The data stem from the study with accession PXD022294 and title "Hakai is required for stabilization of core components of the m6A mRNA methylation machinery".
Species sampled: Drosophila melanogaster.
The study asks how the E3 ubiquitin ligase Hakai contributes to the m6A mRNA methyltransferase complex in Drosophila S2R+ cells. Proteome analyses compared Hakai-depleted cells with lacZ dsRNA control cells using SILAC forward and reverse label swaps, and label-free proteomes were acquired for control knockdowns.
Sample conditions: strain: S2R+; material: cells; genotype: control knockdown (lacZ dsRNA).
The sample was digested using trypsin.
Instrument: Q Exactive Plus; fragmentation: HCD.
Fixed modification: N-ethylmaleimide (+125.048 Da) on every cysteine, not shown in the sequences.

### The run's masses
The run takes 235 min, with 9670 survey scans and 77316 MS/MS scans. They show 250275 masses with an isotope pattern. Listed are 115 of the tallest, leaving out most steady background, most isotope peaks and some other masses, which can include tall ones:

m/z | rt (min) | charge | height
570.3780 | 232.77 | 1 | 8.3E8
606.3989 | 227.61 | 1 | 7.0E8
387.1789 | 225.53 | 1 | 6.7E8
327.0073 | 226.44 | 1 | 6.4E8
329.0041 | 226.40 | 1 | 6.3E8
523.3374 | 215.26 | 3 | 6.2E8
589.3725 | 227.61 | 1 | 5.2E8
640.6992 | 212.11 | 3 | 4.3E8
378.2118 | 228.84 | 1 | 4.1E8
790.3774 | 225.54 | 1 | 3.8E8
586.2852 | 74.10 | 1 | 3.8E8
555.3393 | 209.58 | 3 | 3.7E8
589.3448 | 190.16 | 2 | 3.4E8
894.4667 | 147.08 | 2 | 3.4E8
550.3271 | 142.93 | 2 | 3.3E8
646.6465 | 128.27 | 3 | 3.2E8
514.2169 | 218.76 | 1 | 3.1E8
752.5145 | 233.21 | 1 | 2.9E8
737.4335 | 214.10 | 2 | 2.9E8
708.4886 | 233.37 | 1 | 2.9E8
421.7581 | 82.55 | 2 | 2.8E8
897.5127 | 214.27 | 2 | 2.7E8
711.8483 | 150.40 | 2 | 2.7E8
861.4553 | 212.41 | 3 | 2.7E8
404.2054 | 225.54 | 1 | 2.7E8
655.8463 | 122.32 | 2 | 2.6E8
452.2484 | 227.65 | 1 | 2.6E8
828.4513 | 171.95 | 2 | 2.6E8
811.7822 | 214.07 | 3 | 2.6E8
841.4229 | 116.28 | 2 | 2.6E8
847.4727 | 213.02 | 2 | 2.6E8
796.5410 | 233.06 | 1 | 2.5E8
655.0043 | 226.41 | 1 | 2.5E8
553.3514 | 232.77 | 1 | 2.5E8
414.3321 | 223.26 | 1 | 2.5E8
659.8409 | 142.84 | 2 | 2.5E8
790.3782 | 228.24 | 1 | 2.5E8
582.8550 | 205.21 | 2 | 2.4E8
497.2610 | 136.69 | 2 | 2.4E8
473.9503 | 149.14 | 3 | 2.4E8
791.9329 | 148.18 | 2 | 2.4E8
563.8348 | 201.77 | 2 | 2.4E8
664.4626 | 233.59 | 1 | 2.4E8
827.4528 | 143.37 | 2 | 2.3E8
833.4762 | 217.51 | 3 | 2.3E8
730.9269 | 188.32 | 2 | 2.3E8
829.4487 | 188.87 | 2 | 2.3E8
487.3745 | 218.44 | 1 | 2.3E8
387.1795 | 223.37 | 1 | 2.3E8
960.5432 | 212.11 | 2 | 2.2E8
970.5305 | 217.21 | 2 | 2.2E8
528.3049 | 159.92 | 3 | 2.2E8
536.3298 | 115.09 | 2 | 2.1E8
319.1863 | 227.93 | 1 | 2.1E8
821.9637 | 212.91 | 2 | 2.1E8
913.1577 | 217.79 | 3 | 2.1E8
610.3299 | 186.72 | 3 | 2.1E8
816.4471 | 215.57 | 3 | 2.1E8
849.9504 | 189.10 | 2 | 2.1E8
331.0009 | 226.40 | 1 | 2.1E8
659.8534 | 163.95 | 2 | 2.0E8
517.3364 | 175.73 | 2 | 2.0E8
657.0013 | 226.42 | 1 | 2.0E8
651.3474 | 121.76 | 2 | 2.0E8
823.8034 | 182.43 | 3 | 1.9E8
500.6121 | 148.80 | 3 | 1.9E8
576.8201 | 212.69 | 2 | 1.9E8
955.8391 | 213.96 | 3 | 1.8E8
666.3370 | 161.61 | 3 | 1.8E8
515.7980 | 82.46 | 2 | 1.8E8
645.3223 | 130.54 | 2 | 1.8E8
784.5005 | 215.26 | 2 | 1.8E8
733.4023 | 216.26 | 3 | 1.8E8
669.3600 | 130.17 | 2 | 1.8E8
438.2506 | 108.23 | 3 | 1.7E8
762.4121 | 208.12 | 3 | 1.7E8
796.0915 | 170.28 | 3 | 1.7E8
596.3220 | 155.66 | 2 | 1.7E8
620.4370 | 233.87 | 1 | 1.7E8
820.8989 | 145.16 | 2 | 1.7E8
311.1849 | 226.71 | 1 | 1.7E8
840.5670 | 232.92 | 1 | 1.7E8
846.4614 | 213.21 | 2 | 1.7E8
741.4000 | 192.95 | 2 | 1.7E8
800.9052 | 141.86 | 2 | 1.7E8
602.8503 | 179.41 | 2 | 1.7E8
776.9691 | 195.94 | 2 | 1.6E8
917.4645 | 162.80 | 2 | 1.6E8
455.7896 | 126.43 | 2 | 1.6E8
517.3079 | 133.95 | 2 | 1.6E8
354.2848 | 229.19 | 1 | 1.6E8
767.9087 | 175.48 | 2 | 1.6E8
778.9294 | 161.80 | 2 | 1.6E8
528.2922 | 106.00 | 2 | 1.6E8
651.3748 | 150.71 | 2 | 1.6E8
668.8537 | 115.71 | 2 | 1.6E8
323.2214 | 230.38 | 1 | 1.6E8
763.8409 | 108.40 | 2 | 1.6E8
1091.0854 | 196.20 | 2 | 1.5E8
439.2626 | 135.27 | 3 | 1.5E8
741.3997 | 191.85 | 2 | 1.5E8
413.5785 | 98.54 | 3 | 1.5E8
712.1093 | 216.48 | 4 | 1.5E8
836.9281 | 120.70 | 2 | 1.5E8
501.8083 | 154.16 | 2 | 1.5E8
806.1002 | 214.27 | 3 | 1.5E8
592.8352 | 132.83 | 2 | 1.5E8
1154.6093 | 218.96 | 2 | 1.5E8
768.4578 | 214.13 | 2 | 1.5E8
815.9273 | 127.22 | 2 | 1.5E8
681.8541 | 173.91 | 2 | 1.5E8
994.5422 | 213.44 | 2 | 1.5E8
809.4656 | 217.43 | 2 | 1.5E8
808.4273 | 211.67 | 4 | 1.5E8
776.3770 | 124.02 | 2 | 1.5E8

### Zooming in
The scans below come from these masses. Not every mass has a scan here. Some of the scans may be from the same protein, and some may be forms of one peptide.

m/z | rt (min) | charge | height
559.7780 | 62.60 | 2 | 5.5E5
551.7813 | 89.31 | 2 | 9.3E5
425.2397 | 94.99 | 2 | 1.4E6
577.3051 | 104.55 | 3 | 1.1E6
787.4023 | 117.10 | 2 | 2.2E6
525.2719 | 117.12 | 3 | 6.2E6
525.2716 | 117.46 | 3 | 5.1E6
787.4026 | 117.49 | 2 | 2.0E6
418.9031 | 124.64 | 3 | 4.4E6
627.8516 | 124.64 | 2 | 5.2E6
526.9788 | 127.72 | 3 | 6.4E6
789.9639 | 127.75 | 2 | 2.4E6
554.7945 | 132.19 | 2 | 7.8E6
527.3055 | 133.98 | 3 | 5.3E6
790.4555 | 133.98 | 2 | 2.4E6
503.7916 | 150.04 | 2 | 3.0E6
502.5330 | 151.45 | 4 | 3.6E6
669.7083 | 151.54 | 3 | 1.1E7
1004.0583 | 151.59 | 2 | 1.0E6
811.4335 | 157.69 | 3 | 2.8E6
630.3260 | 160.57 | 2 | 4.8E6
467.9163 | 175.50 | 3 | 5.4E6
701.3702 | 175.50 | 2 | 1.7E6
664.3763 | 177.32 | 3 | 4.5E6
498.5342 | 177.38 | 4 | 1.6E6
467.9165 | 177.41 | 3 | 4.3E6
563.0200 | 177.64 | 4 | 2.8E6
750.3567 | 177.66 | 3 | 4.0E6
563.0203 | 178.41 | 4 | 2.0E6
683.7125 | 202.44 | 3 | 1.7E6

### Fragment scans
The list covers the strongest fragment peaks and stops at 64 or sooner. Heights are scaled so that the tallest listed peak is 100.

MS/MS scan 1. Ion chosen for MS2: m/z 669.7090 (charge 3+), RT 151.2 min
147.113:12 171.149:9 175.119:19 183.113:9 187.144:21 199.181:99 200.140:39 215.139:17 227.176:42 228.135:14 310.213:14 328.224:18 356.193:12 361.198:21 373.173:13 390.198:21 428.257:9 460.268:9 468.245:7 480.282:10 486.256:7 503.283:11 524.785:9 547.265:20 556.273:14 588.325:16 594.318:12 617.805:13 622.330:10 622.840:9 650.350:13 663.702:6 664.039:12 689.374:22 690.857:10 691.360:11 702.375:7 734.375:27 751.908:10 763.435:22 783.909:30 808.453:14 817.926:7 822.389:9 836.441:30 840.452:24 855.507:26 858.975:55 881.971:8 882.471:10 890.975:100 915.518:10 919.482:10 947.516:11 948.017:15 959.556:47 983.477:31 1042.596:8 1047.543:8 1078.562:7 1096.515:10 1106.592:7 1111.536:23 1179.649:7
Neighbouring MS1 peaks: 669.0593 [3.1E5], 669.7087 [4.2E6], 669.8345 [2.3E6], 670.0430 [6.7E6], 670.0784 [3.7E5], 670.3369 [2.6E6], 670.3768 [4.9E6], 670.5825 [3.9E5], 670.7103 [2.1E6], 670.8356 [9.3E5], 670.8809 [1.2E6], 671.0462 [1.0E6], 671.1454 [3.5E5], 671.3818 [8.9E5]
Peptide matches:
#1 LLTLVSHHM(ox)PVLFLNEK [secure]
Annotated peaks: 147.11 -> y1 | 390.20 -> y3 | 503.28 -> y4 | 650.35 -> y5 | 763.44 -> y6 | 959.56 -> y8 | 480.28 -> y8++ | 1106.59 -> y9 | 622.33 -> y10++ | 690.86 -> y11++ | 734.38 -> y12++ | 783.91 -> y13++ | 840.45 -> y14++ | 890.98 -> y15++ | 594.32 -> y15+++ | 947.52 -> y16++ | 227.18 -> b2 | 328.22 -> b3 | 524.79 -> b9++ | 622.84 -> b11++ | 373.17 -> y3-NH3 | 486.26 -> y4-NH3 | 1042.60 -> y9-CH4SO | 1179.65 -> y10-CH4SO | 702.38 -> y12-CH4SO++ | 751.91 -> y13-CH4SO++ | 808.45 -> y14-CH4SO++ | 858.98 -> y15-CH4SO++ | 881.97 -> y15-H2O++ | 915.52 -> y16-CH4SO++ | 310.21 -> b3-H2O | 199.18 -> a2 | 663.70 -> prec-H2O+++ | 664.04 -> prec-NH3+++ | 187.14 -> int(LT-CO) | 200.14 -> int(LN-CO) | 215.14 -> int(LT) | 228.14 -> int(LN) | 691.36 -> y11++ M+1 | 882.47 -> y15-H2O++ M+1 | 948.02 -> y16++ M+1

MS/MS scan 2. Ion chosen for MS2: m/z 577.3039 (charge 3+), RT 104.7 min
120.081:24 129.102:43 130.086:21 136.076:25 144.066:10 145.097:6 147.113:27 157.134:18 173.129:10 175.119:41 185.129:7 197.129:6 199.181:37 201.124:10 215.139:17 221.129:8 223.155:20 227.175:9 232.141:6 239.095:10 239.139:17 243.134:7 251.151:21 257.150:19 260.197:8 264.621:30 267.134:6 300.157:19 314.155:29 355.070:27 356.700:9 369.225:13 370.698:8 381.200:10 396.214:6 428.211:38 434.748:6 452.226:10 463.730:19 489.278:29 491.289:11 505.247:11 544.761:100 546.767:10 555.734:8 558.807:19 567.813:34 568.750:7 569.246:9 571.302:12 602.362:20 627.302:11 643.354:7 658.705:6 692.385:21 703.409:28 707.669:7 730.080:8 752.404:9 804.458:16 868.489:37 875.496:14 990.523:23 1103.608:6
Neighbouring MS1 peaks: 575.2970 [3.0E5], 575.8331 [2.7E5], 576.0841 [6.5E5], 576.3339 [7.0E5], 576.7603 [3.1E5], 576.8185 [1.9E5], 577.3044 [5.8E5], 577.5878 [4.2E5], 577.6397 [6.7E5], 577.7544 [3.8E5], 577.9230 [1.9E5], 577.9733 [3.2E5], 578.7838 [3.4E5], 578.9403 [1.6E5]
Peptide matches:
#1 RSHM(ox)VLDATTLSNLR [secure]
Annotated peaks: 175.12 -> y1 | 489.28 -> y4 | 602.36 -> y5 | 703.41 -> y6 | 804.46 -> y7 | 875.50 -> y8 | 990.52 -> y9 | 1103.61 -> y10 | 381.20 -> b3 | 264.62 -> b4++ | 627.30 -> b5 | 314.16 -> b5++ | 370.70 -> b6++ | 428.21 -> b7++ | 463.73 -> b8++ | 505.25 -> b9-H2O++ | 571.30 -> prec-H2O+++ | 300.16 -> int(LDA)

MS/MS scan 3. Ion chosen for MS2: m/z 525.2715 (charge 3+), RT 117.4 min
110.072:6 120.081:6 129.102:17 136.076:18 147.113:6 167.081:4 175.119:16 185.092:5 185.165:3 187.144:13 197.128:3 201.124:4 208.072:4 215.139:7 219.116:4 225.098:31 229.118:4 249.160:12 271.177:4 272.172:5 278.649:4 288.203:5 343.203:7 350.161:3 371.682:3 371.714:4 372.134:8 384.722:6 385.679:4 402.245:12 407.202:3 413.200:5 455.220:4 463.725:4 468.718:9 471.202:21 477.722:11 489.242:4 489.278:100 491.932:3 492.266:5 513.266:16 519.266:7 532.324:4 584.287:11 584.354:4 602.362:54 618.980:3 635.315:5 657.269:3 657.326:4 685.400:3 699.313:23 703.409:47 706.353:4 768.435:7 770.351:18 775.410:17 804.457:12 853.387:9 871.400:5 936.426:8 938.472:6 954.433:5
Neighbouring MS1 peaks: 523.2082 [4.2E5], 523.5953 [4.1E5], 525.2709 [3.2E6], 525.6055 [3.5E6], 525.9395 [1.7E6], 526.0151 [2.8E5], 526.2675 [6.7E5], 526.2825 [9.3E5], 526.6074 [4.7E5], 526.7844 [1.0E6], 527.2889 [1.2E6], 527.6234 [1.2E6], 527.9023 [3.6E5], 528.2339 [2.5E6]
Compared with scan 2, this peptide measures about 156.10 Da lighter. The peaks in common include scan 2's y1, y4, y5, y6 and y7. Moved by the same mass, divided by the ion's charge: scan 2's b3 to 225.10 (b2 here), b5 to 471.20 (b4 here), b7++ to 350.16 (b6++ here), b8++ to 385.68 (b7++ here).
Peptide matches:
#1 SHM(ox)VLDATTLSNLR [secure]
Annotated peaks: 175.12 -> y1 | 288.20 -> y2 | 402.25 -> y3 | 489.28 -> y4 | 602.36 -> y5 | 703.41 -> y6 | 804.46 -> y7 | 225.10 -> b2 | 372.13 -> b3 | 471.20 -> b4 | 584.29 -> b5 | 699.31 -> b6 | 350.16 -> b6++ | 770.35 -> b7 | 385.68 -> b7++ | 871.40 -> b8 | 271.18 -> y2-NH3 | 584.35 -> y5-H2O | 685.40 -> y6-H2O | 343.20 -> y6-H2O++ | 407.20 -> b4-CH4SO | 635.32 -> b6-CH4SO | 706.35 -> b7-CH4SO | 853.39 -> b8-H2O | 954.43 -> b9-H2O | 477.72 -> b9-H2O++ | 519.27 -> prec-H2O+++ | 187.14 -> int(TL-CO) | 197.13 -> int(TL-H2O) | 201.12 -> int(LS) | 215.14 -> int(TL) | 229.12 -> int(LD) | 110.07 -> imm(H)

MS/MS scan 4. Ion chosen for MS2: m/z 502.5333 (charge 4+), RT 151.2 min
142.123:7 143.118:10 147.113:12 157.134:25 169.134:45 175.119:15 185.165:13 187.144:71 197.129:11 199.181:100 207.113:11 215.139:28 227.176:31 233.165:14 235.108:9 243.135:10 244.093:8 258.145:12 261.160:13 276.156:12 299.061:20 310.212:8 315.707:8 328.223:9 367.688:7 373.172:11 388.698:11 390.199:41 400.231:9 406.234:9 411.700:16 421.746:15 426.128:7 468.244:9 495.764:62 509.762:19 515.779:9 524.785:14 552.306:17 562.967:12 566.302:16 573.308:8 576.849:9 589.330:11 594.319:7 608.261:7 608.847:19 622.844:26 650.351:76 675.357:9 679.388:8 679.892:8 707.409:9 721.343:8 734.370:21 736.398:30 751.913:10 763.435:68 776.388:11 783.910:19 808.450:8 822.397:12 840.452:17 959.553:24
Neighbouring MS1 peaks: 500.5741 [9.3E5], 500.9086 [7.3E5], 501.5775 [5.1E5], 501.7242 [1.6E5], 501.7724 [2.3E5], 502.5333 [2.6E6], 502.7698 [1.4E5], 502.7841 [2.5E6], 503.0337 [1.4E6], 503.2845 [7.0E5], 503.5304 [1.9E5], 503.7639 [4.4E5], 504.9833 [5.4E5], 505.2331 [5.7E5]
Same neutral mass as scan 1, in a different charge state and at about the same time. Shared peaks include that scan's y3, y5, y6, y8, y12++, y13++, y14++ and y15+++.
Peptide matches:
#1 LLTLVSHHM(ox)PVLFLNEK [secure]
Annotated peaks: 147.11 -> y1 | 276.16 -> y2 | 390.20 -> y3 | 650.35 -> y5 | 763.44 -> y6 | 959.55 -> y8 | 734.37 -> y12++ | 783.91 -> y13++ | 840.45 -> y14++ | 594.32 -> y15+++ | 227.18 -> b2 | 328.22 -> b3 | 524.79 -> b9++ | 573.31 -> b10++ | 622.84 -> b11++ | 679.39 -> b12++ | 258.15 -> y2-H2O | 373.17 -> y3-NH3 | 751.91 -> y13-CH4SO++ | 808.45 -> y14-CH4SO++ | 310.21 -> b3-H2O | 515.78 -> b9-H2O++ | 199.18 -> a2 | 169.13 -> int(PV-CO) | 187.14 -> int(LT-CO) | 197.13 -> int(PV) | 215.14 -> int(LT) | 233.17 -> int(LF-CO) | 244.09 -> int(NE) | 261.16 -> int(LF) | 679.89 -> b12++ M+1

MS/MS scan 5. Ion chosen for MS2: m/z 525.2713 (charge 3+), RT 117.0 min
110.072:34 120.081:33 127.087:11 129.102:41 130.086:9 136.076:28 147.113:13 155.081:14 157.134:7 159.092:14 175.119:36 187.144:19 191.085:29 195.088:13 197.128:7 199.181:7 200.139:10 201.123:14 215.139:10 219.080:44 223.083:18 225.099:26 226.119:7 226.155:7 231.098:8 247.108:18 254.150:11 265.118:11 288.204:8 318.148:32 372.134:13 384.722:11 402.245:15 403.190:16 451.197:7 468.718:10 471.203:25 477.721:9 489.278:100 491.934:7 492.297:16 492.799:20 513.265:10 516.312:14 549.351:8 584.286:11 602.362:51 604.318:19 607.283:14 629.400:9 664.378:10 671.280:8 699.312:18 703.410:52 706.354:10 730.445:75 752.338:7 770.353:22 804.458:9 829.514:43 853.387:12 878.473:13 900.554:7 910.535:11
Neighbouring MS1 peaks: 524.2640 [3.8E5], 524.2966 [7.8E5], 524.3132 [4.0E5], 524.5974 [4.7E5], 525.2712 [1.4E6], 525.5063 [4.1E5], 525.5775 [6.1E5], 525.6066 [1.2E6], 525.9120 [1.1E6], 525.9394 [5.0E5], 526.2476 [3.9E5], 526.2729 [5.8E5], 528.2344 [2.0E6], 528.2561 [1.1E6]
Same precursor as scan 3 and at about the same time. Shared peaks include scan 3's b7, y1, y2, y3, y4, y5, y6 and y7.
Peptide matches:
#1 SHM(ox)VLDATTLSNLR [secure]
Annotated peaks: 175.12 -> y1 | 288.20 -> y2 | 402.25 -> y3 | 489.28 -> y4 | 602.36 -> y5 | 703.41 -> y6 | 804.46 -> y7 | 225.10 -> b2 | 372.13 -> b3 | 471.20 -> b4 | 584.29 -> b5 | 699.31 -> b6 | 770.35 -> b7 | 706.35 -> b7-CH4SO | 752.34 -> b7-H2O | 853.39 -> b8-H2O | 477.72 -> b9-H2O++ | 110.07 -> imm(H)

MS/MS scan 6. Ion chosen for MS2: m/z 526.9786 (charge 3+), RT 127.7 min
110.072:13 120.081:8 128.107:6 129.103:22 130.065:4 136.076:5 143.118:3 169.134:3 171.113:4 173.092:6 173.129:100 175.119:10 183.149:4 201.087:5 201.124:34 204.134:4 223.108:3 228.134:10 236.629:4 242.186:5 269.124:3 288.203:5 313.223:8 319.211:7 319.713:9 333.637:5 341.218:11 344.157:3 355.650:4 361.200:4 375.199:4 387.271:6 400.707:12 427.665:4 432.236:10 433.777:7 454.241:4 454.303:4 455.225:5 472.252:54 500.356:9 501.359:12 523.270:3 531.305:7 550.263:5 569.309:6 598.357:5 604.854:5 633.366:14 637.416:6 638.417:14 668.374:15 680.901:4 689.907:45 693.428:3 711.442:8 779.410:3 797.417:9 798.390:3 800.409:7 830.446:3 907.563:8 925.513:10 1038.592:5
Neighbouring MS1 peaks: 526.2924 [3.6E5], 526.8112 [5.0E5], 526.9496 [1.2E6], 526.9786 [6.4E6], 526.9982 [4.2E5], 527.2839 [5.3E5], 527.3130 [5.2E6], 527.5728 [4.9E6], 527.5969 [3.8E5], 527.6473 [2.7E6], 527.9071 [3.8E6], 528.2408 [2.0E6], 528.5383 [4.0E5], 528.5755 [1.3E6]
Peptide matches:
#1 TVLGGILKEPVPGNGK [secure]
Annotated peaks: 204.13 -> y2 | 375.20 -> y4 | 472.25 -> y5 | 236.63 -> y5++ | 668.37 -> y7 | 797.42 -> y8 | 925.51 -> y9 | 1038.59 -> y10 | 604.85 -> y12++ | 633.37 -> y13++ | 689.91 -> y14++ | 201.12 -> b2 | 129.10 -> y1-H2O | 455.23 -> y5-NH3 | 779.41 -> y8-H2O | 680.90 -> y14-H2O++ | 173.13 -> a2 | 143.12 -> int(LG-CO) | 171.11 -> int(LG) | 228.13 -> int(LGG) | 242.19 -> int(LK) | 269.12 -> int(PGN) | 341.22 -> int(LGGI)

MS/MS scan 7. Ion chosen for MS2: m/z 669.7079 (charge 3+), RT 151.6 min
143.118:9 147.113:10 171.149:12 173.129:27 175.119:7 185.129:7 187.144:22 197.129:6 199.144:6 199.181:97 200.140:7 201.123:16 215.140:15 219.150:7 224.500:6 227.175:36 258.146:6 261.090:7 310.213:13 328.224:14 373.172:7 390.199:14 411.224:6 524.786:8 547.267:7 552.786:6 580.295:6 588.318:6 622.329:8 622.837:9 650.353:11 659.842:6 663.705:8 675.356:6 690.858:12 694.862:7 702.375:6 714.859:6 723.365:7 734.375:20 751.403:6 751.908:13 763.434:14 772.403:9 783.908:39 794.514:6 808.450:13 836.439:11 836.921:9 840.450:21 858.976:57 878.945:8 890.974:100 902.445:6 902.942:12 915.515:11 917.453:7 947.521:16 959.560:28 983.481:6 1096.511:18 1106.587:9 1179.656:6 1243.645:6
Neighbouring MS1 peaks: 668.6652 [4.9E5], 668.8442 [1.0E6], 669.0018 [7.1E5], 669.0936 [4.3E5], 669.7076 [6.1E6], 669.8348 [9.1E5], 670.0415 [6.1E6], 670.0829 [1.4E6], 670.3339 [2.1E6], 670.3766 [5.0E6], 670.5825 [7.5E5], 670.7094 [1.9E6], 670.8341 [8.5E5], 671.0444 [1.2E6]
Same neutral mass as scan 4, at another charge and at about the same time. Recurring here: that scan's y1, y3, y5, y6, y8, y12++, y13++ and y14++.
Peptide matches:
#1 LLTLVSHHM(ox)PVLFLNEK [secure]
Annotated peaks: 147.11 -> y1 | 390.20 -> y3 | 650.35 -> y5 | 763.43 -> y6 | 959.56 -> y8 | 1106.59 -> y9 | 1243.65 -> y10 | 622.33 -> y10++ | 690.86 -> y11++ | 734.38 -> y12++ | 783.91 -> y13++ | 840.45 -> y14++ | 890.97 -> y15++ | 947.52 -> y16++ | 227.18 -> b2 | 328.22 -> b3 | 524.79 -> b9++ | 622.84 -> b11++ | 258.15 -> y2-H2O | 373.17 -> y3-NH3 | 1179.66 -> y10-CH4SO | 702.38 -> y12-CH4SO++ | 751.91 -> y13-CH4SO++ | 808.45 -> y14-CH4SO++ | 858.98 -> y15-CH4SO++ | 915.52 -> y16-CH4SO++ | 310.21 -> b3-H2O | 199.18 -> a2 | 663.71 -> prec-H2O+++ | 187.14 -> int(LT-CO) | 197.13 -> int(PV) | 215.14 -> int(LT)

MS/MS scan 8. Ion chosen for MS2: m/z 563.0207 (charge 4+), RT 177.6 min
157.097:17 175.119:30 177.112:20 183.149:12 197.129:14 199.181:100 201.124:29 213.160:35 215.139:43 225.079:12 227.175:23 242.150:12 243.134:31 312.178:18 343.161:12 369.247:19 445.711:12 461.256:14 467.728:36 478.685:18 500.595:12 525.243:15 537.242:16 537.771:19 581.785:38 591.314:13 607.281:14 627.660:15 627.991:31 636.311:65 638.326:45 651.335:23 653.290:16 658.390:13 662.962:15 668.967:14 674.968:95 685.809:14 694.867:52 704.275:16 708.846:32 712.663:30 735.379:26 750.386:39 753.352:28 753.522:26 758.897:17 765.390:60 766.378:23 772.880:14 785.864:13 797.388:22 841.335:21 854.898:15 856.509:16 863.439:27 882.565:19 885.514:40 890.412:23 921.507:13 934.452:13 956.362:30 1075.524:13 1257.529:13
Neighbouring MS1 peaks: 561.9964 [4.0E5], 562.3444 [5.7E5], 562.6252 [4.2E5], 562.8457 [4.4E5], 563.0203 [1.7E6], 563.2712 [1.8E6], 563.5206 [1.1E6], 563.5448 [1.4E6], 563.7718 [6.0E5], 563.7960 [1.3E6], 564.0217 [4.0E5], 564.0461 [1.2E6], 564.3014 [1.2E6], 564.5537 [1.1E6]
Peptide matches:
#1 IIGEEHSLLSTLDHCCTK [secure]
Annotated peaks: 704.28 -> y4 | 841.34 -> y5 | 956.36 -> y6 | 478.69 -> y6++ | 1257.53 -> y9 | 685.81 -> y10++ | 785.86 -> y12++ | 674.97 -> y16+++ | 712.66 -> y17+++ | 227.18 -> b2 | 766.38 -> b7 | 199.18 -> a2

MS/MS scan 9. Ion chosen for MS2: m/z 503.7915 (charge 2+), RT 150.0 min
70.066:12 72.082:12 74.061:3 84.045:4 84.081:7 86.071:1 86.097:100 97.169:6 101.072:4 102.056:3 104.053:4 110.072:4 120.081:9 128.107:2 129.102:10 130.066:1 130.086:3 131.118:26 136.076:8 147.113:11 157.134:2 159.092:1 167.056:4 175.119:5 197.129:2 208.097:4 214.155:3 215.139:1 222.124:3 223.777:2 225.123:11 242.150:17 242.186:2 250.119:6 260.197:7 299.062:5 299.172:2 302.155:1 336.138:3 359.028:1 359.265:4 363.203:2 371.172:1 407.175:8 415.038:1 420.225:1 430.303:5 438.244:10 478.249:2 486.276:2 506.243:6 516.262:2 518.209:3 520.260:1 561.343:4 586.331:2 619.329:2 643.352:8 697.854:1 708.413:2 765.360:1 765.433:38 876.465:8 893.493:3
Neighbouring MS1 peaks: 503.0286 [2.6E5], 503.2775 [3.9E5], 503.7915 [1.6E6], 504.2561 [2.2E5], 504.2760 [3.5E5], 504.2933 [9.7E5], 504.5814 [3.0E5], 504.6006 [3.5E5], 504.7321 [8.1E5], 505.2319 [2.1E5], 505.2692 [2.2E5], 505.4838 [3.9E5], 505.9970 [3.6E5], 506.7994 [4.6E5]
Peptide matches:
#1 LQGFMAVLK [secure]
Annotated peaks: 147.11 -> y1 | 260.20 -> y2 | 359.27 -> y3 | 430.30 -> y4 | 561.34 -> y5 | 708.41 -> y6 | 765.43 -> y7 | 893.49 -> y8 | 242.15 -> b2 | 299.17 -> b3 | 129.10 -> y1-H2O | 130.09 -> y1-NH3 | 242.19 -> y2-H2O | 876.47 -> y8-NH3 | 225.12 -> b2-NH3 | 214.16 -> a2 | 302.16 -> int(MAV) | 336.14 -> int(GFM) | 407.18 -> int(GFMA) | 72.08 -> imm(V) | 84.05 -> imm(Q-NH3) | 84.08 -> imm(K-NH3) | 86.10 -> imm(L/I) | 101.07 -> imm(Q) | 104.05 -> imm(M) | 120.08 -> imm(F)

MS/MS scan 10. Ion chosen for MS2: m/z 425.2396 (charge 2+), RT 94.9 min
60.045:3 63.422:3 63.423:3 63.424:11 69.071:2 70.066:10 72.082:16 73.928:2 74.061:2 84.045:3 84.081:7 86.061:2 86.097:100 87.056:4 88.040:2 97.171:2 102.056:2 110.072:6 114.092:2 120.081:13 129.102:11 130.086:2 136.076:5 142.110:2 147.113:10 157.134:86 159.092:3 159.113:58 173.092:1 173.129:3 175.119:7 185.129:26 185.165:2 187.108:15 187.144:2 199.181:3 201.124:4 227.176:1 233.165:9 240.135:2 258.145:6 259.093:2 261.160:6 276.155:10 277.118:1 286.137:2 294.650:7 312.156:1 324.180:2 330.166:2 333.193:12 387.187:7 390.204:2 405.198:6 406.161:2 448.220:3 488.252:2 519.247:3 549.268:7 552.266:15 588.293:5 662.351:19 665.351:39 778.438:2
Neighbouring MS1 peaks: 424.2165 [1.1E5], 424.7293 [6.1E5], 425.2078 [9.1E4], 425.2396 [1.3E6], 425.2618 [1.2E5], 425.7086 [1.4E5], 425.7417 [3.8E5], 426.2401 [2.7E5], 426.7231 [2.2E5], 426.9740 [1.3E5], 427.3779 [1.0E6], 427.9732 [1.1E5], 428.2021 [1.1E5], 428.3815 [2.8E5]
Peptide matches:
#1 AILFEEK [secure]
Annotated peaks: 147.11 -> y1 | 276.16 -> y2 | 405.20 -> y3 | 552.27 -> y4 | 665.35 -> y5 | 778.44 -> y6 | 185.13 -> b2 | 129.10 -> y1-H2O | 130.09 -> y1-NH3 | 258.15 -> y2-H2O | 387.19 -> y3-H2O | 157.13 -> a2 | 199.18 -> int(IL-CO) | 227.18 -> int(IL) | 233.17 -> int(LF-CO) | 259.09 -> int(EE) | 261.16 -> int(LF) | 277.12 -> int(FE) | 390.20 -> int(LFE) | 406.16 -> int(FEE) | 519.25 -> int(LFEE) | 84.05 -> imm(E-H2O) | 84.08 -> imm(K-NH3) | 86.10 -> imm(L/I) | 102.06 -> imm(E) | 120.08 -> imm(F)

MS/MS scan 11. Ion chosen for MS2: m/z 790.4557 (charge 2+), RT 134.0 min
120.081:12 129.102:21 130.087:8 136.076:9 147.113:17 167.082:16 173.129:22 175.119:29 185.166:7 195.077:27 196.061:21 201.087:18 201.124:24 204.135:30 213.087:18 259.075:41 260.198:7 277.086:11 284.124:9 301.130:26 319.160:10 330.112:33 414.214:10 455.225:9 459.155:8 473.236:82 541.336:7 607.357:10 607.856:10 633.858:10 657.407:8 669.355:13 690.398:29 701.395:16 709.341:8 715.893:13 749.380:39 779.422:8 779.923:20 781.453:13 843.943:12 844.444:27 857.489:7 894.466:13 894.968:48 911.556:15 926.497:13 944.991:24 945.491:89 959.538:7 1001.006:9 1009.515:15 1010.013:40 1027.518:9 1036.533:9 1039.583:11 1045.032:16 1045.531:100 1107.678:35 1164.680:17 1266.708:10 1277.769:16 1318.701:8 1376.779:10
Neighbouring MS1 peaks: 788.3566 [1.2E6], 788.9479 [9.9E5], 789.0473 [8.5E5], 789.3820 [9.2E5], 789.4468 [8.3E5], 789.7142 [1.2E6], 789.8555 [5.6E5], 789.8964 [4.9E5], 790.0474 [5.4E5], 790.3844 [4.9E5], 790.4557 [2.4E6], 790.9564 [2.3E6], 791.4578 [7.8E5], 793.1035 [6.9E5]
Compared with scan 6, the neutral mass is about 0.98 Da heavier. Recurring here: that scan's b2 and y2. Moved by the same mass, divided by the ion's charge: scan 6's y5 to 473.24, y7 to 669.36, y9 to 926.50, y10 to 1039.58, y13++ to 633.86.
Peptide matches:
#1 TVLGGILKEPVPGN(deam)GK [secure]
Annotated peaks: 147.11 -> y1 | 204.14 -> y2 | 319.16 -> y3 | 473.24 -> y5 | 669.36 -> y7 | 926.50 -> y9 | 1039.58 -> y10 | 1266.71 -> y13 | 633.86 -> y13++ | 690.40 -> y14++ | 201.12 -> b2 | 541.34 -> b6 | 911.56 -> b9 | 1107.68 -> b11 | 1376.78 -> b14 | 129.10 -> y1-H2O | 130.09 -> y1-NH3 | 173.13 -> a2 | 781.45 -> prec-H2O++

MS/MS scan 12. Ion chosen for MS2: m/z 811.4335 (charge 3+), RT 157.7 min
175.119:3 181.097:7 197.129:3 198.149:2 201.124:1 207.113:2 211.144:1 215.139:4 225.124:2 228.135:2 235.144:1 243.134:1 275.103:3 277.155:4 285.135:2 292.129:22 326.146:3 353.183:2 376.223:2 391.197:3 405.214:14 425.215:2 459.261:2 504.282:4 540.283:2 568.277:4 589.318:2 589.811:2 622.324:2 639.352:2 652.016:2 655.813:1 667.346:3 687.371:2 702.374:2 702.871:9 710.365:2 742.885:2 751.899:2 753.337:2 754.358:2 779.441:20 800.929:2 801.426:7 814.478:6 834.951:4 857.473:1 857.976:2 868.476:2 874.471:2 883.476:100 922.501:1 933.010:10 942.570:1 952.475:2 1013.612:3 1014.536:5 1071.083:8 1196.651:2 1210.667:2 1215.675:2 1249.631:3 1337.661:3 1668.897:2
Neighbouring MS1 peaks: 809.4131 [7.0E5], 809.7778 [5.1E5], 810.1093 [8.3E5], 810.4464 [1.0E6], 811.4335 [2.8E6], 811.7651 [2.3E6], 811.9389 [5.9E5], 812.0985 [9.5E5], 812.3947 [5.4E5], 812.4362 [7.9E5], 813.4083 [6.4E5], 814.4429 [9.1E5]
Peptide matches:
#1 YQLYVPP(ox)DQLADAKPAVASTLR [outside chance]
Annotated peaks: 175.12 -> y1 | 814.48 -> y8 | 942.57 -> y9 | 1013.61 -> y10 | 1668.90 -> y16 | 834.95 -> y16++ | 883.48 -> y17++ | 933.01 -> y18++ | 1014.54 -> y19++ | 1071.08 -> y20++ | 292.13 -> b2 | 405.21 -> b3 | 568.28 -> b4 | 667.35 -> b5 | 459.26 -> y4-NH3 | 874.47 -> y17-H2O++ | 275.10 -> b2-NH3 | 540.28 -> a4 | 639.35 -> a5 | 197.13 -> int(VP) | 215.14 -> int(TL) | 277.16 -> int(LY) | 376.22 -> int(LYV) | 504.28 -> int(QLYV)

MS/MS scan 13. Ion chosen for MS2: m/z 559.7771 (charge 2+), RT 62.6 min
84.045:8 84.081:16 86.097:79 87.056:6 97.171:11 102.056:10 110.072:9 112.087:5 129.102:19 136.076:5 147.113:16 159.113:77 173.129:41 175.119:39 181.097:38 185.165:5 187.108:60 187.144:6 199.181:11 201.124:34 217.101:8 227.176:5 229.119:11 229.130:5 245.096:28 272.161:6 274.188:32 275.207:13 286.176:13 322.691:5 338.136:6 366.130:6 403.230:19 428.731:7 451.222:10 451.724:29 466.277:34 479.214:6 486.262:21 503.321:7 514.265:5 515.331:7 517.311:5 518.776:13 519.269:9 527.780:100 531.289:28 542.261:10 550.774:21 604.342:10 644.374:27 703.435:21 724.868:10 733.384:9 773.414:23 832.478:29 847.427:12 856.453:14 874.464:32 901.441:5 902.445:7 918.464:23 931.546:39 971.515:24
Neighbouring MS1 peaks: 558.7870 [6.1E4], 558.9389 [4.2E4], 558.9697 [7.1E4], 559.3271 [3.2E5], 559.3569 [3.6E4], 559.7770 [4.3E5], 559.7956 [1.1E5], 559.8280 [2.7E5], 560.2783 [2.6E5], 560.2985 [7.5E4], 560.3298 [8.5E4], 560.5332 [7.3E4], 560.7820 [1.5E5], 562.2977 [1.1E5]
Peptide matches:
#1 M(ox)PTELQEVR [secure]
Annotated peaks: 175.12 -> y1 | 274.19 -> y2 | 403.23 -> y3 | 531.29 -> y4 | 644.37 -> y5 | 322.69 -> y5++ | 773.41 -> y6 | 874.46 -> y7 | 971.52 -> y8 | 486.26 -> y8++ | 245.10 -> b2 | 514.27 -> y4-NH3 | 856.45 -> y7-H2O | 428.73 -> y7-H2O++ | 181.10 -> b2-CH4SO | 217.10 -> a2 | 527.78 -> prec-CH4SO++ | 550.77 -> prec-H2O++ | 84.05 -> imm(E-H2O) | 86.10 -> imm(L/I) | 102.06 -> imm(E) | 112.09 -> imm(R-NH3)
Likely co-fragmented peptide: SVVETVVEKK (2+, m/z 559.33): 147.11 -> y1 | 187.11 -> b2 | 275.21 -> y2 | 286.18 -> b3 | 503.32 -> y4 | 703.44 -> y6 | 832.48 -> y7 | 931.55 -> y8

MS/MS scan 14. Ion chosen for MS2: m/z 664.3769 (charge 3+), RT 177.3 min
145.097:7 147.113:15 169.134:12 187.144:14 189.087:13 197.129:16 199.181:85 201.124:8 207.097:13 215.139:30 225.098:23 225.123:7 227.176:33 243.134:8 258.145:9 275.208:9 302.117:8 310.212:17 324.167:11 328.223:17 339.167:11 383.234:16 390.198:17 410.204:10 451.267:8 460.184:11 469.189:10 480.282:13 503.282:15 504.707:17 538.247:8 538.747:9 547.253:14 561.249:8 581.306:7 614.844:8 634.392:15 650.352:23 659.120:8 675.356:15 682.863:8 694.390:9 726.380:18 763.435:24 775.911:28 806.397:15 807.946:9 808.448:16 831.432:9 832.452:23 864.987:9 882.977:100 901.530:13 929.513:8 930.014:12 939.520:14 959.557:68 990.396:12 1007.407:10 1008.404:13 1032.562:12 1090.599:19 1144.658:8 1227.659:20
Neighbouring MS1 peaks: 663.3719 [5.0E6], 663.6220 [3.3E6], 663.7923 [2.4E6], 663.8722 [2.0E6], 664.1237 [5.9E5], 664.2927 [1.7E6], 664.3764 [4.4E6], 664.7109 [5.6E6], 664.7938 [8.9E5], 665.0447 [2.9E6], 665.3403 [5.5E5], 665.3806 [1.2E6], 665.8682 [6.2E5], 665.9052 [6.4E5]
Relative to scan 7, the neutral mass is about 15.99 Da lighter. Recurring here: that scan's b2, b3, y1, y3, y5, y6 and y8. Shifted by that mass, divided by the ion's charge: that scan's b11++ to 614.84, y9 to 1090.60, y10 to 1227.66, y11++ to 682.86, y12++ to 726.38.
Peptide matches:
#1 LLTLVSHHMPVLFLNEK [secure]
Annotated peaks: 147.11 -> y1 | 390.20 -> y3 | 503.28 -> y4 | 650.35 -> y5 | 763.44 -> y6 | 959.56 -> y8 | 480.28 -> y8++ | 1090.60 -> y9 | 1227.66 -> y10 | 682.86 -> y11++ | 726.38 -> y12++ | 775.91 -> y13++ | 832.45 -> y14++ | 882.98 -> y15++ | 939.52 -> y16++ | 227.18 -> b2 | 328.22 -> b3 | 901.53 -> b8 | 451.27 -> b8++ | 1032.56 -> b9 | 614.84 -> b11++ | 258.15 -> y2-H2O | 310.21 -> b3-H2O | 199.18 -> a2 | 169.13 -> int(PV-CO) | 187.14 -> int(LT-CO) | 197.13 -> int(PV) | 215.14 -> int(LT) | 225.10 -> int(SH) | 324.17 -> int(VSH)

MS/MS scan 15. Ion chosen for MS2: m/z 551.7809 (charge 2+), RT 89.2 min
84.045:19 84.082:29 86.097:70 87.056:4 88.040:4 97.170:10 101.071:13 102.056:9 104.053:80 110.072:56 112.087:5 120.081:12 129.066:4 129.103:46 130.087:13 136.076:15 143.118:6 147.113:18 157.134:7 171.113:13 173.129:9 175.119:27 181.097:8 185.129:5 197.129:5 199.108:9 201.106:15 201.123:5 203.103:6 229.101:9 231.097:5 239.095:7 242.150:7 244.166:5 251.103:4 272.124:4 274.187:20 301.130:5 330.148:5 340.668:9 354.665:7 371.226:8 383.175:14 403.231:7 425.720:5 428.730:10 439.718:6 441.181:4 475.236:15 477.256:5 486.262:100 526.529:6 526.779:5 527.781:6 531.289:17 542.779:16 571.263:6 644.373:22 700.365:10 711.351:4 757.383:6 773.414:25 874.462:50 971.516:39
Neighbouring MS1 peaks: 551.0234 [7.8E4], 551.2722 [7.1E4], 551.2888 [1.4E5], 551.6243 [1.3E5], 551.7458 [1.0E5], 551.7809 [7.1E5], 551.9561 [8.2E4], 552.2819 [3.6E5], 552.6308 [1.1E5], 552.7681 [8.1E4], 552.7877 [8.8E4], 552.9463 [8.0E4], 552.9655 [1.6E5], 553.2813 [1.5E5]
Against scan 13, this peptide measures about 15.99 Da lighter. Recurring here: that scan's y2, y3, y4, y5, y6, y7, y8 and y8++. Moved by the same mass: scan 13's b2 to 229.10.
Peptide matches:
#1 MPTELQEVR [secure]
Annotated peaks: 175.12 -> y1 | 274.19 -> y2 | 403.23 -> y3 | 531.29 -> y4 | 644.37 -> y5 | 773.41 -> y6 | 874.46 -> y7 | 971.52 -> y8 | 486.26 -> y8++ | 229.10 -> b2 | 330.15 -> b3 | 428.73 -> y7-H2O++ | 477.26 -> y8-H2O++ | 441.18 -> b4-H2O | 201.11 -> a2 | 542.78 -> prec-H2O++ | 171.11 -> int(PT-CO) | 181.10 -> int(PT-H2O) | 199.11 -> int(PT) | 203.10 -> int(TE-CO) | 231.10 -> int(TE) | 242.15 -> int(LQ) | 84.05 -> imm(E-H2O) | 86.10 -> imm(L/I) | 101.07 -> imm(Q) | 102.06 -> imm(E) | 104.05 -> imm(M) | 112.09 -> imm(R-NH3)

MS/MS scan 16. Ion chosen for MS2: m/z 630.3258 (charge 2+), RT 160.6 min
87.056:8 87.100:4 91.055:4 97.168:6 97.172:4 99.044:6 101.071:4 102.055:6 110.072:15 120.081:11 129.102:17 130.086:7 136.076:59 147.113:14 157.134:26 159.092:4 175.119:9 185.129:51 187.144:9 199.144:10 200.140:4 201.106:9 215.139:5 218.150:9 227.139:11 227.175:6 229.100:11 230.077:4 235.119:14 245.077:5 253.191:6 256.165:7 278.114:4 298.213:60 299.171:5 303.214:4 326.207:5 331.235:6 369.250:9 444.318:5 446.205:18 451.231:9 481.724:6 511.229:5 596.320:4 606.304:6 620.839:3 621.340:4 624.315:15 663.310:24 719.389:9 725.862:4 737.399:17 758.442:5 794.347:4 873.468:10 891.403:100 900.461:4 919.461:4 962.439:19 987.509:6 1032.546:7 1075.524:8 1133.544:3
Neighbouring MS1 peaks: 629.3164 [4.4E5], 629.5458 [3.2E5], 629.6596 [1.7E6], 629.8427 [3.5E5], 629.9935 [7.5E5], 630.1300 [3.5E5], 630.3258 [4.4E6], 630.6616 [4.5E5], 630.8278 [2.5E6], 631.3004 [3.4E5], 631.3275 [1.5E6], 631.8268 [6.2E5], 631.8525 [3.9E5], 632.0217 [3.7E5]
Peptide matches:
#1 ALLAPMPDFER [secure]
Annotated peaks: 175.12 -> y1 | 451.23 -> y3 | 663.31 -> y5 | 794.35 -> y6 | 891.40 -> y7 | 446.21 -> y7++ | 962.44 -> y8 | 481.72 -> y8++ | 1075.52 -> y9 | 185.13 -> b2 | 298.21 -> b3 | 369.25 -> b4 | 157.13 -> a2 | 201.11 -> int(PM-CO) | 227.18 -> int(LL) | 229.10 -> int(PM) | 102.06 -> imm(E) | 120.08 -> imm(F)

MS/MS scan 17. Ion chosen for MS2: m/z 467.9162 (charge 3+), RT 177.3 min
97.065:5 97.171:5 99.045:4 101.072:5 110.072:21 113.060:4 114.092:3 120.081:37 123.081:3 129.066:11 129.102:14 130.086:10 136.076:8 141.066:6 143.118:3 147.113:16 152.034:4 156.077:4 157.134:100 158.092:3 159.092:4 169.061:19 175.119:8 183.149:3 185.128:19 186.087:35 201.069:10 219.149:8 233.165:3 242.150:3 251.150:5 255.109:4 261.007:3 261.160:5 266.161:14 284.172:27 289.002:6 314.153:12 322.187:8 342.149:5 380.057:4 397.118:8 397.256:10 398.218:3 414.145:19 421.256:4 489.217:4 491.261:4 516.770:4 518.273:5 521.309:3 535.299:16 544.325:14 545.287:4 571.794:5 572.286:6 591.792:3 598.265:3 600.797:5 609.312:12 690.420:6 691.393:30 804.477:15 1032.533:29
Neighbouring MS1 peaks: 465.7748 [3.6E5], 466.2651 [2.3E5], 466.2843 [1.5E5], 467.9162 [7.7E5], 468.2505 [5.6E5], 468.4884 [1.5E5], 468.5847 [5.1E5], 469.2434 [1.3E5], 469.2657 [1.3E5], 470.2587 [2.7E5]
Peptide matches:
#1 ALGQCIFFIHK [secure]
Annotated peaks: 147.11 -> y1 | 284.17 -> y2 | 397.26 -> y3 | 544.33 -> y4 | 691.39 -> y5 | 804.48 -> y6 | 1032.53 -> y7 | 516.77 -> y7++ | 609.31 -> y9++ | 185.13 -> b2 | 242.15 -> b3 | 598.27 -> b5 | 129.10 -> y1-H2O | 130.09 -> y1-NH3 | 266.16 -> y2-H2O | 572.29 -> y8-NH3++ | 600.80 -> y9-NH3++ | 157.13 -> a2 | 158.09 -> int(GQ-CO) | 186.09 -> int(GQ) | 233.17 -> int(IF-CO) | 251.15 -> int(IH) | 261.16 -> int(IF) | 314.15 -> int(CI-CO) | 342.15 -> int(CI) | 398.22 -> int(FIH) | 414.15 -> int(GQC) | 489.22 -> int(CIF) | 521.31 -> int(IFFI) | 545.29 -> int(FFIH) | 101.07 -> imm(Q) | 110.07 -> imm(H) | 120.08 -> imm(F)

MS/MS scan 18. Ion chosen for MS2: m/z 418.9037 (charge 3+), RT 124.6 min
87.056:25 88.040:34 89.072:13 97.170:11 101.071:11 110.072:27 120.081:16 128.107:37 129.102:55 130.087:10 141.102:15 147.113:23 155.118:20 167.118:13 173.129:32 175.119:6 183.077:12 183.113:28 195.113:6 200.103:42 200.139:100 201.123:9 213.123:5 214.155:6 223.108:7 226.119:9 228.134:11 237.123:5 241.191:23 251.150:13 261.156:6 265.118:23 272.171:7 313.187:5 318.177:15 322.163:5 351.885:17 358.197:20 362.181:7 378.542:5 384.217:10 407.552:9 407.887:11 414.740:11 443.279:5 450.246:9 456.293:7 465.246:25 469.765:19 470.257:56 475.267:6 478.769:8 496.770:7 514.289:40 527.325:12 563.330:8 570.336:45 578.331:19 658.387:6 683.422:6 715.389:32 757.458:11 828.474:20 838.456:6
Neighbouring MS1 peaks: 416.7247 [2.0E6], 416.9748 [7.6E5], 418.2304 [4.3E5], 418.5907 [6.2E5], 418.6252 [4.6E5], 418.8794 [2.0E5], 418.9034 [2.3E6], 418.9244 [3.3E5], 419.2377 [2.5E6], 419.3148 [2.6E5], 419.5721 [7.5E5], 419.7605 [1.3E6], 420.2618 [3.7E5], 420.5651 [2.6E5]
Peptide matches:
#1 NLAQIHLFGNK [secure]
Annotated peaks: 147.11 -> y1 | 261.16 -> y2 | 318.18 -> y3 | 465.25 -> y4 | 578.33 -> y5 | 715.39 -> y6 | 358.20 -> y6++ | 828.47 -> y7 | 414.74 -> y7++ | 478.77 -> y8++ | 514.29 -> y9++ | 228.13 -> b2 | 129.10 -> y1-H2O | 130.09 -> y1-NH3 | 470.26 -> y8-NH3++ | 87.06 -> a1 | 200.14 -> a2 | 200.10 -> int(AQ) | 251.15 -> int(IH) | 313.19 -> int(LAQ) | 450.25 -> int(AQIH) | 101.07 -> imm(Q) | 110.07 -> imm(H) | 120.08 -> imm(F)

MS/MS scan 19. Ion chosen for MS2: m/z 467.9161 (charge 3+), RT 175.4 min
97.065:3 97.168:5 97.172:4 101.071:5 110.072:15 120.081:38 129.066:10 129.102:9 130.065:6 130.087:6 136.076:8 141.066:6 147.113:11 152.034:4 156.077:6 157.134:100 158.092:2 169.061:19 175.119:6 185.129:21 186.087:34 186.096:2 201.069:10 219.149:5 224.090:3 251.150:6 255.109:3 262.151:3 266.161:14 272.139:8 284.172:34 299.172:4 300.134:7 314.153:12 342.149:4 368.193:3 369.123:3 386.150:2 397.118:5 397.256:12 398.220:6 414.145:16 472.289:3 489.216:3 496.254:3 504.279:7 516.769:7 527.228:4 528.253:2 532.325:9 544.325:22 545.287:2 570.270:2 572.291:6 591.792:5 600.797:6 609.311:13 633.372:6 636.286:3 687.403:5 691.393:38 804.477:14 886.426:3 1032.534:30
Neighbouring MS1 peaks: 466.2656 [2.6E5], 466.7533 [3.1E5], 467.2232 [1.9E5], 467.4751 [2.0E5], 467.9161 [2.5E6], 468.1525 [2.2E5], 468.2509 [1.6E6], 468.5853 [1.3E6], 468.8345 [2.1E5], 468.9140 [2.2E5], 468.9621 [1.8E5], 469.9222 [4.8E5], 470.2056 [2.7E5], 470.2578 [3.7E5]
Same precursor as scan 17, but 2 min earlier. Shared peaks include scan 17's y2, y3, y4, y5, y6, y7, y7++ and y9++.
Peptide matches:
#1 ALGQCIFFIHK [secure]
Annotated peaks: 147.11 -> y1 | 284.17 -> y2 | 397.26 -> y3 | 544.33 -> y4 | 691.39 -> y5 | 804.48 -> y6 | 1032.53 -> y7 | 516.77 -> y7++ | 609.31 -> y9++ | 185.13 -> b2 | 129.10 -> y1-H2O | 130.09 -> y1-NH3 | 266.16 -> y2-H2O | 572.29 -> y8-NH3++ | 600.80 -> y9-NH3++ | 157.13 -> a2 | 158.09 -> int(GQ-CO) | 186.09 -> int(GQ) | 251.15 -> int(IH) | 299.17 -> int(LGQ) | 314.15 -> int(CI-CO) | 342.15 -> int(CI) | 398.22 -> int(FIH) | 414.15 -> int(GQC) | 489.22 -> int(CIF) | 527.23 -> int(LGQC) | 545.29 -> int(FFIH) | 636.29 -> int(CIFF) | 101.07 -> imm(Q) | 110.07 -> imm(H) | 120.08 -> imm(F)

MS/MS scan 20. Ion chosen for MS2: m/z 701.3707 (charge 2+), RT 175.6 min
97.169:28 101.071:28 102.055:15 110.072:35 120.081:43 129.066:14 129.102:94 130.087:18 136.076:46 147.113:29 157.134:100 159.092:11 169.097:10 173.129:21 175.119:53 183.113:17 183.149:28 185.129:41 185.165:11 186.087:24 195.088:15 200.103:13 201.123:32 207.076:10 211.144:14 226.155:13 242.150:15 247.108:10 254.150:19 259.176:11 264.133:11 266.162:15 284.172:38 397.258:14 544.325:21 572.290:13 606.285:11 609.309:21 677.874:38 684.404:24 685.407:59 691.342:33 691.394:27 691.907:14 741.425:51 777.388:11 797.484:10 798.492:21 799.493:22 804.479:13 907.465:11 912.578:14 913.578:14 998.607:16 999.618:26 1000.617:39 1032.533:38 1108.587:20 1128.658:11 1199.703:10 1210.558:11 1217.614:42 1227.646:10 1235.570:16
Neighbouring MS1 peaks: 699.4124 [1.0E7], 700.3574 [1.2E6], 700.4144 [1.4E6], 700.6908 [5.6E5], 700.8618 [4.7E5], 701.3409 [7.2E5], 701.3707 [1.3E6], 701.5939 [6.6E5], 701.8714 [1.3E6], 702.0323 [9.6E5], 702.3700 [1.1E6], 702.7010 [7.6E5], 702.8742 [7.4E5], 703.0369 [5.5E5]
Same neutral mass as scan 17, at another charge, but 2 min earlier. Recurring here: that scan's y1, y2, y3, y4, y5, y6, y7 and y9++.
Peptide matches:
#1 ALGQCIFFIHK [secure]
Annotated peaks: 147.11 -> y1 | 284.17 -> y2 | 397.26 -> y3 | 544.33 -> y4 | 691.39 -> y5 | 804.48 -> y6 | 1032.53 -> y7 | 1217.61 -> y9 | 609.31 -> y9++ | 185.13 -> b2 | 242.15 -> b3 | 129.10 -> y1-H2O | 130.09 -> y1-NH3 | 266.16 -> y2-H2O | 572.29 -> y8-NH3++ | 157.13 -> a2 | 101.07 -> imm(Q) | 110.07 -> imm(H) | 120.08 -> imm(F)

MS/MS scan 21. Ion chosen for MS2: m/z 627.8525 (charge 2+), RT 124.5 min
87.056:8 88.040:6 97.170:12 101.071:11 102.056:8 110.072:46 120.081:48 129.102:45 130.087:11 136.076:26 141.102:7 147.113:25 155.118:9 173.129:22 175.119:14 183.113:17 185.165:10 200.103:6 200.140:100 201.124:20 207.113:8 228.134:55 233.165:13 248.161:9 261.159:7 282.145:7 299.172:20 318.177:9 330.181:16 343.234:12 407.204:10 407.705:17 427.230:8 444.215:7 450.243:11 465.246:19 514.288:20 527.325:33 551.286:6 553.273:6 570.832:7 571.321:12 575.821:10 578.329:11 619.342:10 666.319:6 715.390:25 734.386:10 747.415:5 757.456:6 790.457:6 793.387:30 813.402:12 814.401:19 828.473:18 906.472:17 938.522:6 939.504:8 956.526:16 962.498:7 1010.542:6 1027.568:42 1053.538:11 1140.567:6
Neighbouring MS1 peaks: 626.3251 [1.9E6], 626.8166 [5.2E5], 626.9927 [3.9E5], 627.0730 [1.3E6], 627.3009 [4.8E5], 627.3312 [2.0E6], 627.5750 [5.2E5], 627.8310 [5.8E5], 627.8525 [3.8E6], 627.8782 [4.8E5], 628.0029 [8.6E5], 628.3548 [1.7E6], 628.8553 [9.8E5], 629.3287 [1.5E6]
The same neutral mass as scan 18, at another charge and at about the same time. Recurring here: scan 18's y1, y2, y3, y4, y5, y6, y7 and y9++.
Peptide matches:
#1 NLAQIHLFGNK [secure]
Annotated peaks: 147.11 -> y1 | 261.16 -> y2 | 318.18 -> y3 | 465.25 -> y4 | 578.33 -> y5 | 715.39 -> y6 | 828.47 -> y7 | 956.53 -> y8 | 1027.57 -> y9 | 514.29 -> y9++ | 570.83 -> y10++ | 228.13 -> b2 | 299.17 -> b3 | 427.23 -> b4 | 790.46 -> b7 | 129.10 -> y1-H2O | 130.09 -> y1-NH3 | 939.50 -> y8-NH3 | 1010.54 -> y9-NH3 | 282.15 -> b3-NH3 | 330.18 -> b6-H2O++ | 87.06 -> a1 | 200.14 -> a2 | 619.34 -> prec-NH3++ | 200.10 -> int(AQ) | 450.24 -> int(AQIH) | 101.07 -> imm(Q) | 110.07 -> imm(H) | 120.08 -> imm(F)

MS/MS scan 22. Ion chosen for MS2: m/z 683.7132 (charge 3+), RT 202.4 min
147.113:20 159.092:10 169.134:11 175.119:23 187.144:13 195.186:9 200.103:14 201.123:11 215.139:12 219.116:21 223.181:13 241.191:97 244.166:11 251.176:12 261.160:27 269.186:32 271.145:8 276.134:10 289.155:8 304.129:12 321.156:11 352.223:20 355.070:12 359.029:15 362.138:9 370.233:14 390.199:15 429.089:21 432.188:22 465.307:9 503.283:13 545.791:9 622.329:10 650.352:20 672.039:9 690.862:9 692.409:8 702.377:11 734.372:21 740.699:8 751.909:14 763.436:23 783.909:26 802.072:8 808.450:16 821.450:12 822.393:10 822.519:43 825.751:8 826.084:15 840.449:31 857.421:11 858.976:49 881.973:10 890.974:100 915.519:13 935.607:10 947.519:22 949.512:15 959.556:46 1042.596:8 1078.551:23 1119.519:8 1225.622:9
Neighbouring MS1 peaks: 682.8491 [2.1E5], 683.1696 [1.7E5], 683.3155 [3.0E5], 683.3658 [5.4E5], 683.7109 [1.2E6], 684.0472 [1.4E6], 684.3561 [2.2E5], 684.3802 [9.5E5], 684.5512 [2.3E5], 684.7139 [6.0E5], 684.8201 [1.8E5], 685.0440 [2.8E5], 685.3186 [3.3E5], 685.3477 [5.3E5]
Relative to scan 1, the neutral mass is about 42.01 Da heavier. Recurring here: scan 1's y8, y10++, y11++, y12++, y13++, y14++, y15++ and y16++. Moved by the same mass, divided by the ion's charge: scan 1's b2 to 269.19, b3 to 370.23, b9++ to 545.79.
Peptide matches:
#1 (ac)-LLTLVSHHM(ox)PVLFLNEK [favoured]
Annotated peaks: 147.11 -> y1 | 390.20 -> y3 | 503.28 -> y4 | 650.35 -> y5 | 763.44 -> y6 | 959.56 -> y8 | 622.33 -> y10++ | 690.86 -> y11++ | 734.37 -> y12++ | 783.91 -> y13++ | 840.45 -> y14++ | 890.97 -> y15++ | 947.52 -> y16++ | 269.19 -> b2 | 370.23 -> b3 | 545.79 -> b9++ | 1042.60 -> y9-CH4SO | 702.38 -> y12-CH4SO++ | 751.91 -> y13-CH4SO++ | 808.45 -> y14-CH4SO++ | 858.98 -> y15-CH4SO++ | 881.97 -> y15-H2O++ | 915.52 -> y16-CH4SO++ | 251.18 -> b2-H2O | 352.22 -> b3-H2O | 465.31 -> b4-H2O | 241.19 -> a2 | 187.14 -> int(LT-CO) | 215.14 -> int(LT) | 261.16 -> int(LF)

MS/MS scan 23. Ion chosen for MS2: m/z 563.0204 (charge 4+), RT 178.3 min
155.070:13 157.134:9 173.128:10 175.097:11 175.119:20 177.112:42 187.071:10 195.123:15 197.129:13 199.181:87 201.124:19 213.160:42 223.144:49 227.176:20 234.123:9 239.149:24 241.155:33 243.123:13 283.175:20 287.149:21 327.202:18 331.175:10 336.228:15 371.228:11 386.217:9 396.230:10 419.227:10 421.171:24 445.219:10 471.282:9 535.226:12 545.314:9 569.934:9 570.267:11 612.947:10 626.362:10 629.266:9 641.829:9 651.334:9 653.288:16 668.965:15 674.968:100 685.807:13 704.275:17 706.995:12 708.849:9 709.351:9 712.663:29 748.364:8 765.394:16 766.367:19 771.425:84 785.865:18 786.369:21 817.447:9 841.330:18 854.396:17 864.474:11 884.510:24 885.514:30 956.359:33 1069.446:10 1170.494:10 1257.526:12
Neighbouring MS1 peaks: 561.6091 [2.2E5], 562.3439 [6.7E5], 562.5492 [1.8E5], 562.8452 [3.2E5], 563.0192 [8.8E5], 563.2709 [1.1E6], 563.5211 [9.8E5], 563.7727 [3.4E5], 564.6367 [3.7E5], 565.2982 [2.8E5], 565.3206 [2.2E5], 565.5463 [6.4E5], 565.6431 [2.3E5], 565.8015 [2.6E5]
The same precursor as scan 8. Shared peaks include scan 8's y4, y5, y6, y9, y10++, y12++, y16+++ and y17+++.
Peptide matches:
#1 IIGEEHSLLSTLDHCCTK [secure]
Annotated peaks: 704.28 -> y4 | 841.33 -> y5 | 421.17 -> y5++ | 956.36 -> y6 | 1069.45 -> y7 | 535.23 -> y7++ | 1170.49 -> y8 | 1257.53 -> y9 | 629.27 -> y9++ | 685.81 -> y10++ | 785.87 -> y12++ | 854.40 -> y13++ | 569.93 -> y13+++ | 612.95 -> y14+++ | 674.97 -> y16+++ | 712.66 -> y17+++ | 227.18 -> b2 | 766.37 -> b7 | 748.36 -> b7-H2O | 199.18 -> a2 | 570.27 -> y13+++ M+1 | 786.37 -> y12++ M+1

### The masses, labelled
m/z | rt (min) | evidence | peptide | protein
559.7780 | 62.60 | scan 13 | M(ox)PTELQEVR | Msh6
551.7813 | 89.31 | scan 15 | MPTELQEVR | Msh6
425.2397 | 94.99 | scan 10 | AILFEEK | Msh6
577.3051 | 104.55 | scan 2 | RSHM(ox)VLDATTLSNLR | Msh6
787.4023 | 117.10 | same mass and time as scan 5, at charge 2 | SHM(ox)VLDATTLSNLR | Msh6
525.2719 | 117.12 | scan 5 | SHM(ox)VLDATTLSNLR | Msh6
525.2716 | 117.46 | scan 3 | SHM(ox)VLDATTLSNLR | Msh6
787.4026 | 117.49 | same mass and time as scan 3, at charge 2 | SHM(ox)VLDATTLSNLR | Msh6
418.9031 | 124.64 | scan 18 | NLAQIHLFGNK | Msh6
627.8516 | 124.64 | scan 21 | NLAQIHLFGNK | Msh6
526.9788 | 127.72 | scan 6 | TVLGGILKEPVPGNGK | Msh6
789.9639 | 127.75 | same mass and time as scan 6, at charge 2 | TVLGGILKEPVPGNGK | Msh6
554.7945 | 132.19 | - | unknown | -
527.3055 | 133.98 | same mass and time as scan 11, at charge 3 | TVLGGILKEPVPGN(deam)GK | Msh6
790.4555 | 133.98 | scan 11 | TVLGGILKEPVPGN(deam)GK | Msh6
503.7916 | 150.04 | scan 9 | LQGFMAVLK | Msh6
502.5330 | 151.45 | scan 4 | LLTLVSHHM(ox)PVLFLNEK | Msh6
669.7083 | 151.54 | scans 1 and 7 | LLTLVSHHM(ox)PVLFLNEK | Msh6
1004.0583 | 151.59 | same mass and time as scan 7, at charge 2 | LLTLVSHHM(ox)PVLFLNEK | Msh6
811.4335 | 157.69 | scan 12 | YQLYVPP(ox)DQLADAKPAVASTLR (only a guess) | Msh6, if the peptide is right
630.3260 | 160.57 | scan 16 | ALLAPMPDFER | Msh6
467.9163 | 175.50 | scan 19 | ALGQCIFFIHK | Msh6
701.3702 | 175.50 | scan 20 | ALGQCIFFIHK | Msh6
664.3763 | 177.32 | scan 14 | LLTLVSHHMPVLFLNEK | Msh6
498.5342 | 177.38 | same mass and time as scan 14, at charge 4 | LLTLVSHHMPVLFLNEK | Msh6
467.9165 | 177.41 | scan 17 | ALGQCIFFIHK | Msh6
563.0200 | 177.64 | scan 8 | IIGEEHSLLSTLDHCCTK | Msh6
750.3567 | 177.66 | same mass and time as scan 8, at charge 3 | IIGEEHSLLSTLDHCCTK | Msh6
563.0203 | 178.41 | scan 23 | IIGEEHSLLSTLDHCCTK | Msh6
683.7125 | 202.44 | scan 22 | (ac)-LLTLVSHHM(ox)PVLFLNEK (uncertain) | Msh6, if the peptide is right

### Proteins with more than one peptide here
- Scans 1, 2, 3, 4, 5, 6, 7, 8, 9, 10, 11, 13, 14, 15, 16, 17, 18, 19, 20, 21 and 23: 11 peptides of Probable DNA mismatch repair protein Msh6 (Msh6, Q9VUM0). These scans cover residues 433-449, 462-477, 531-541, 576-608, 641-671, 683-689 and 696-704 of its 1190 residues. Scans 12 and 22 may belong here too.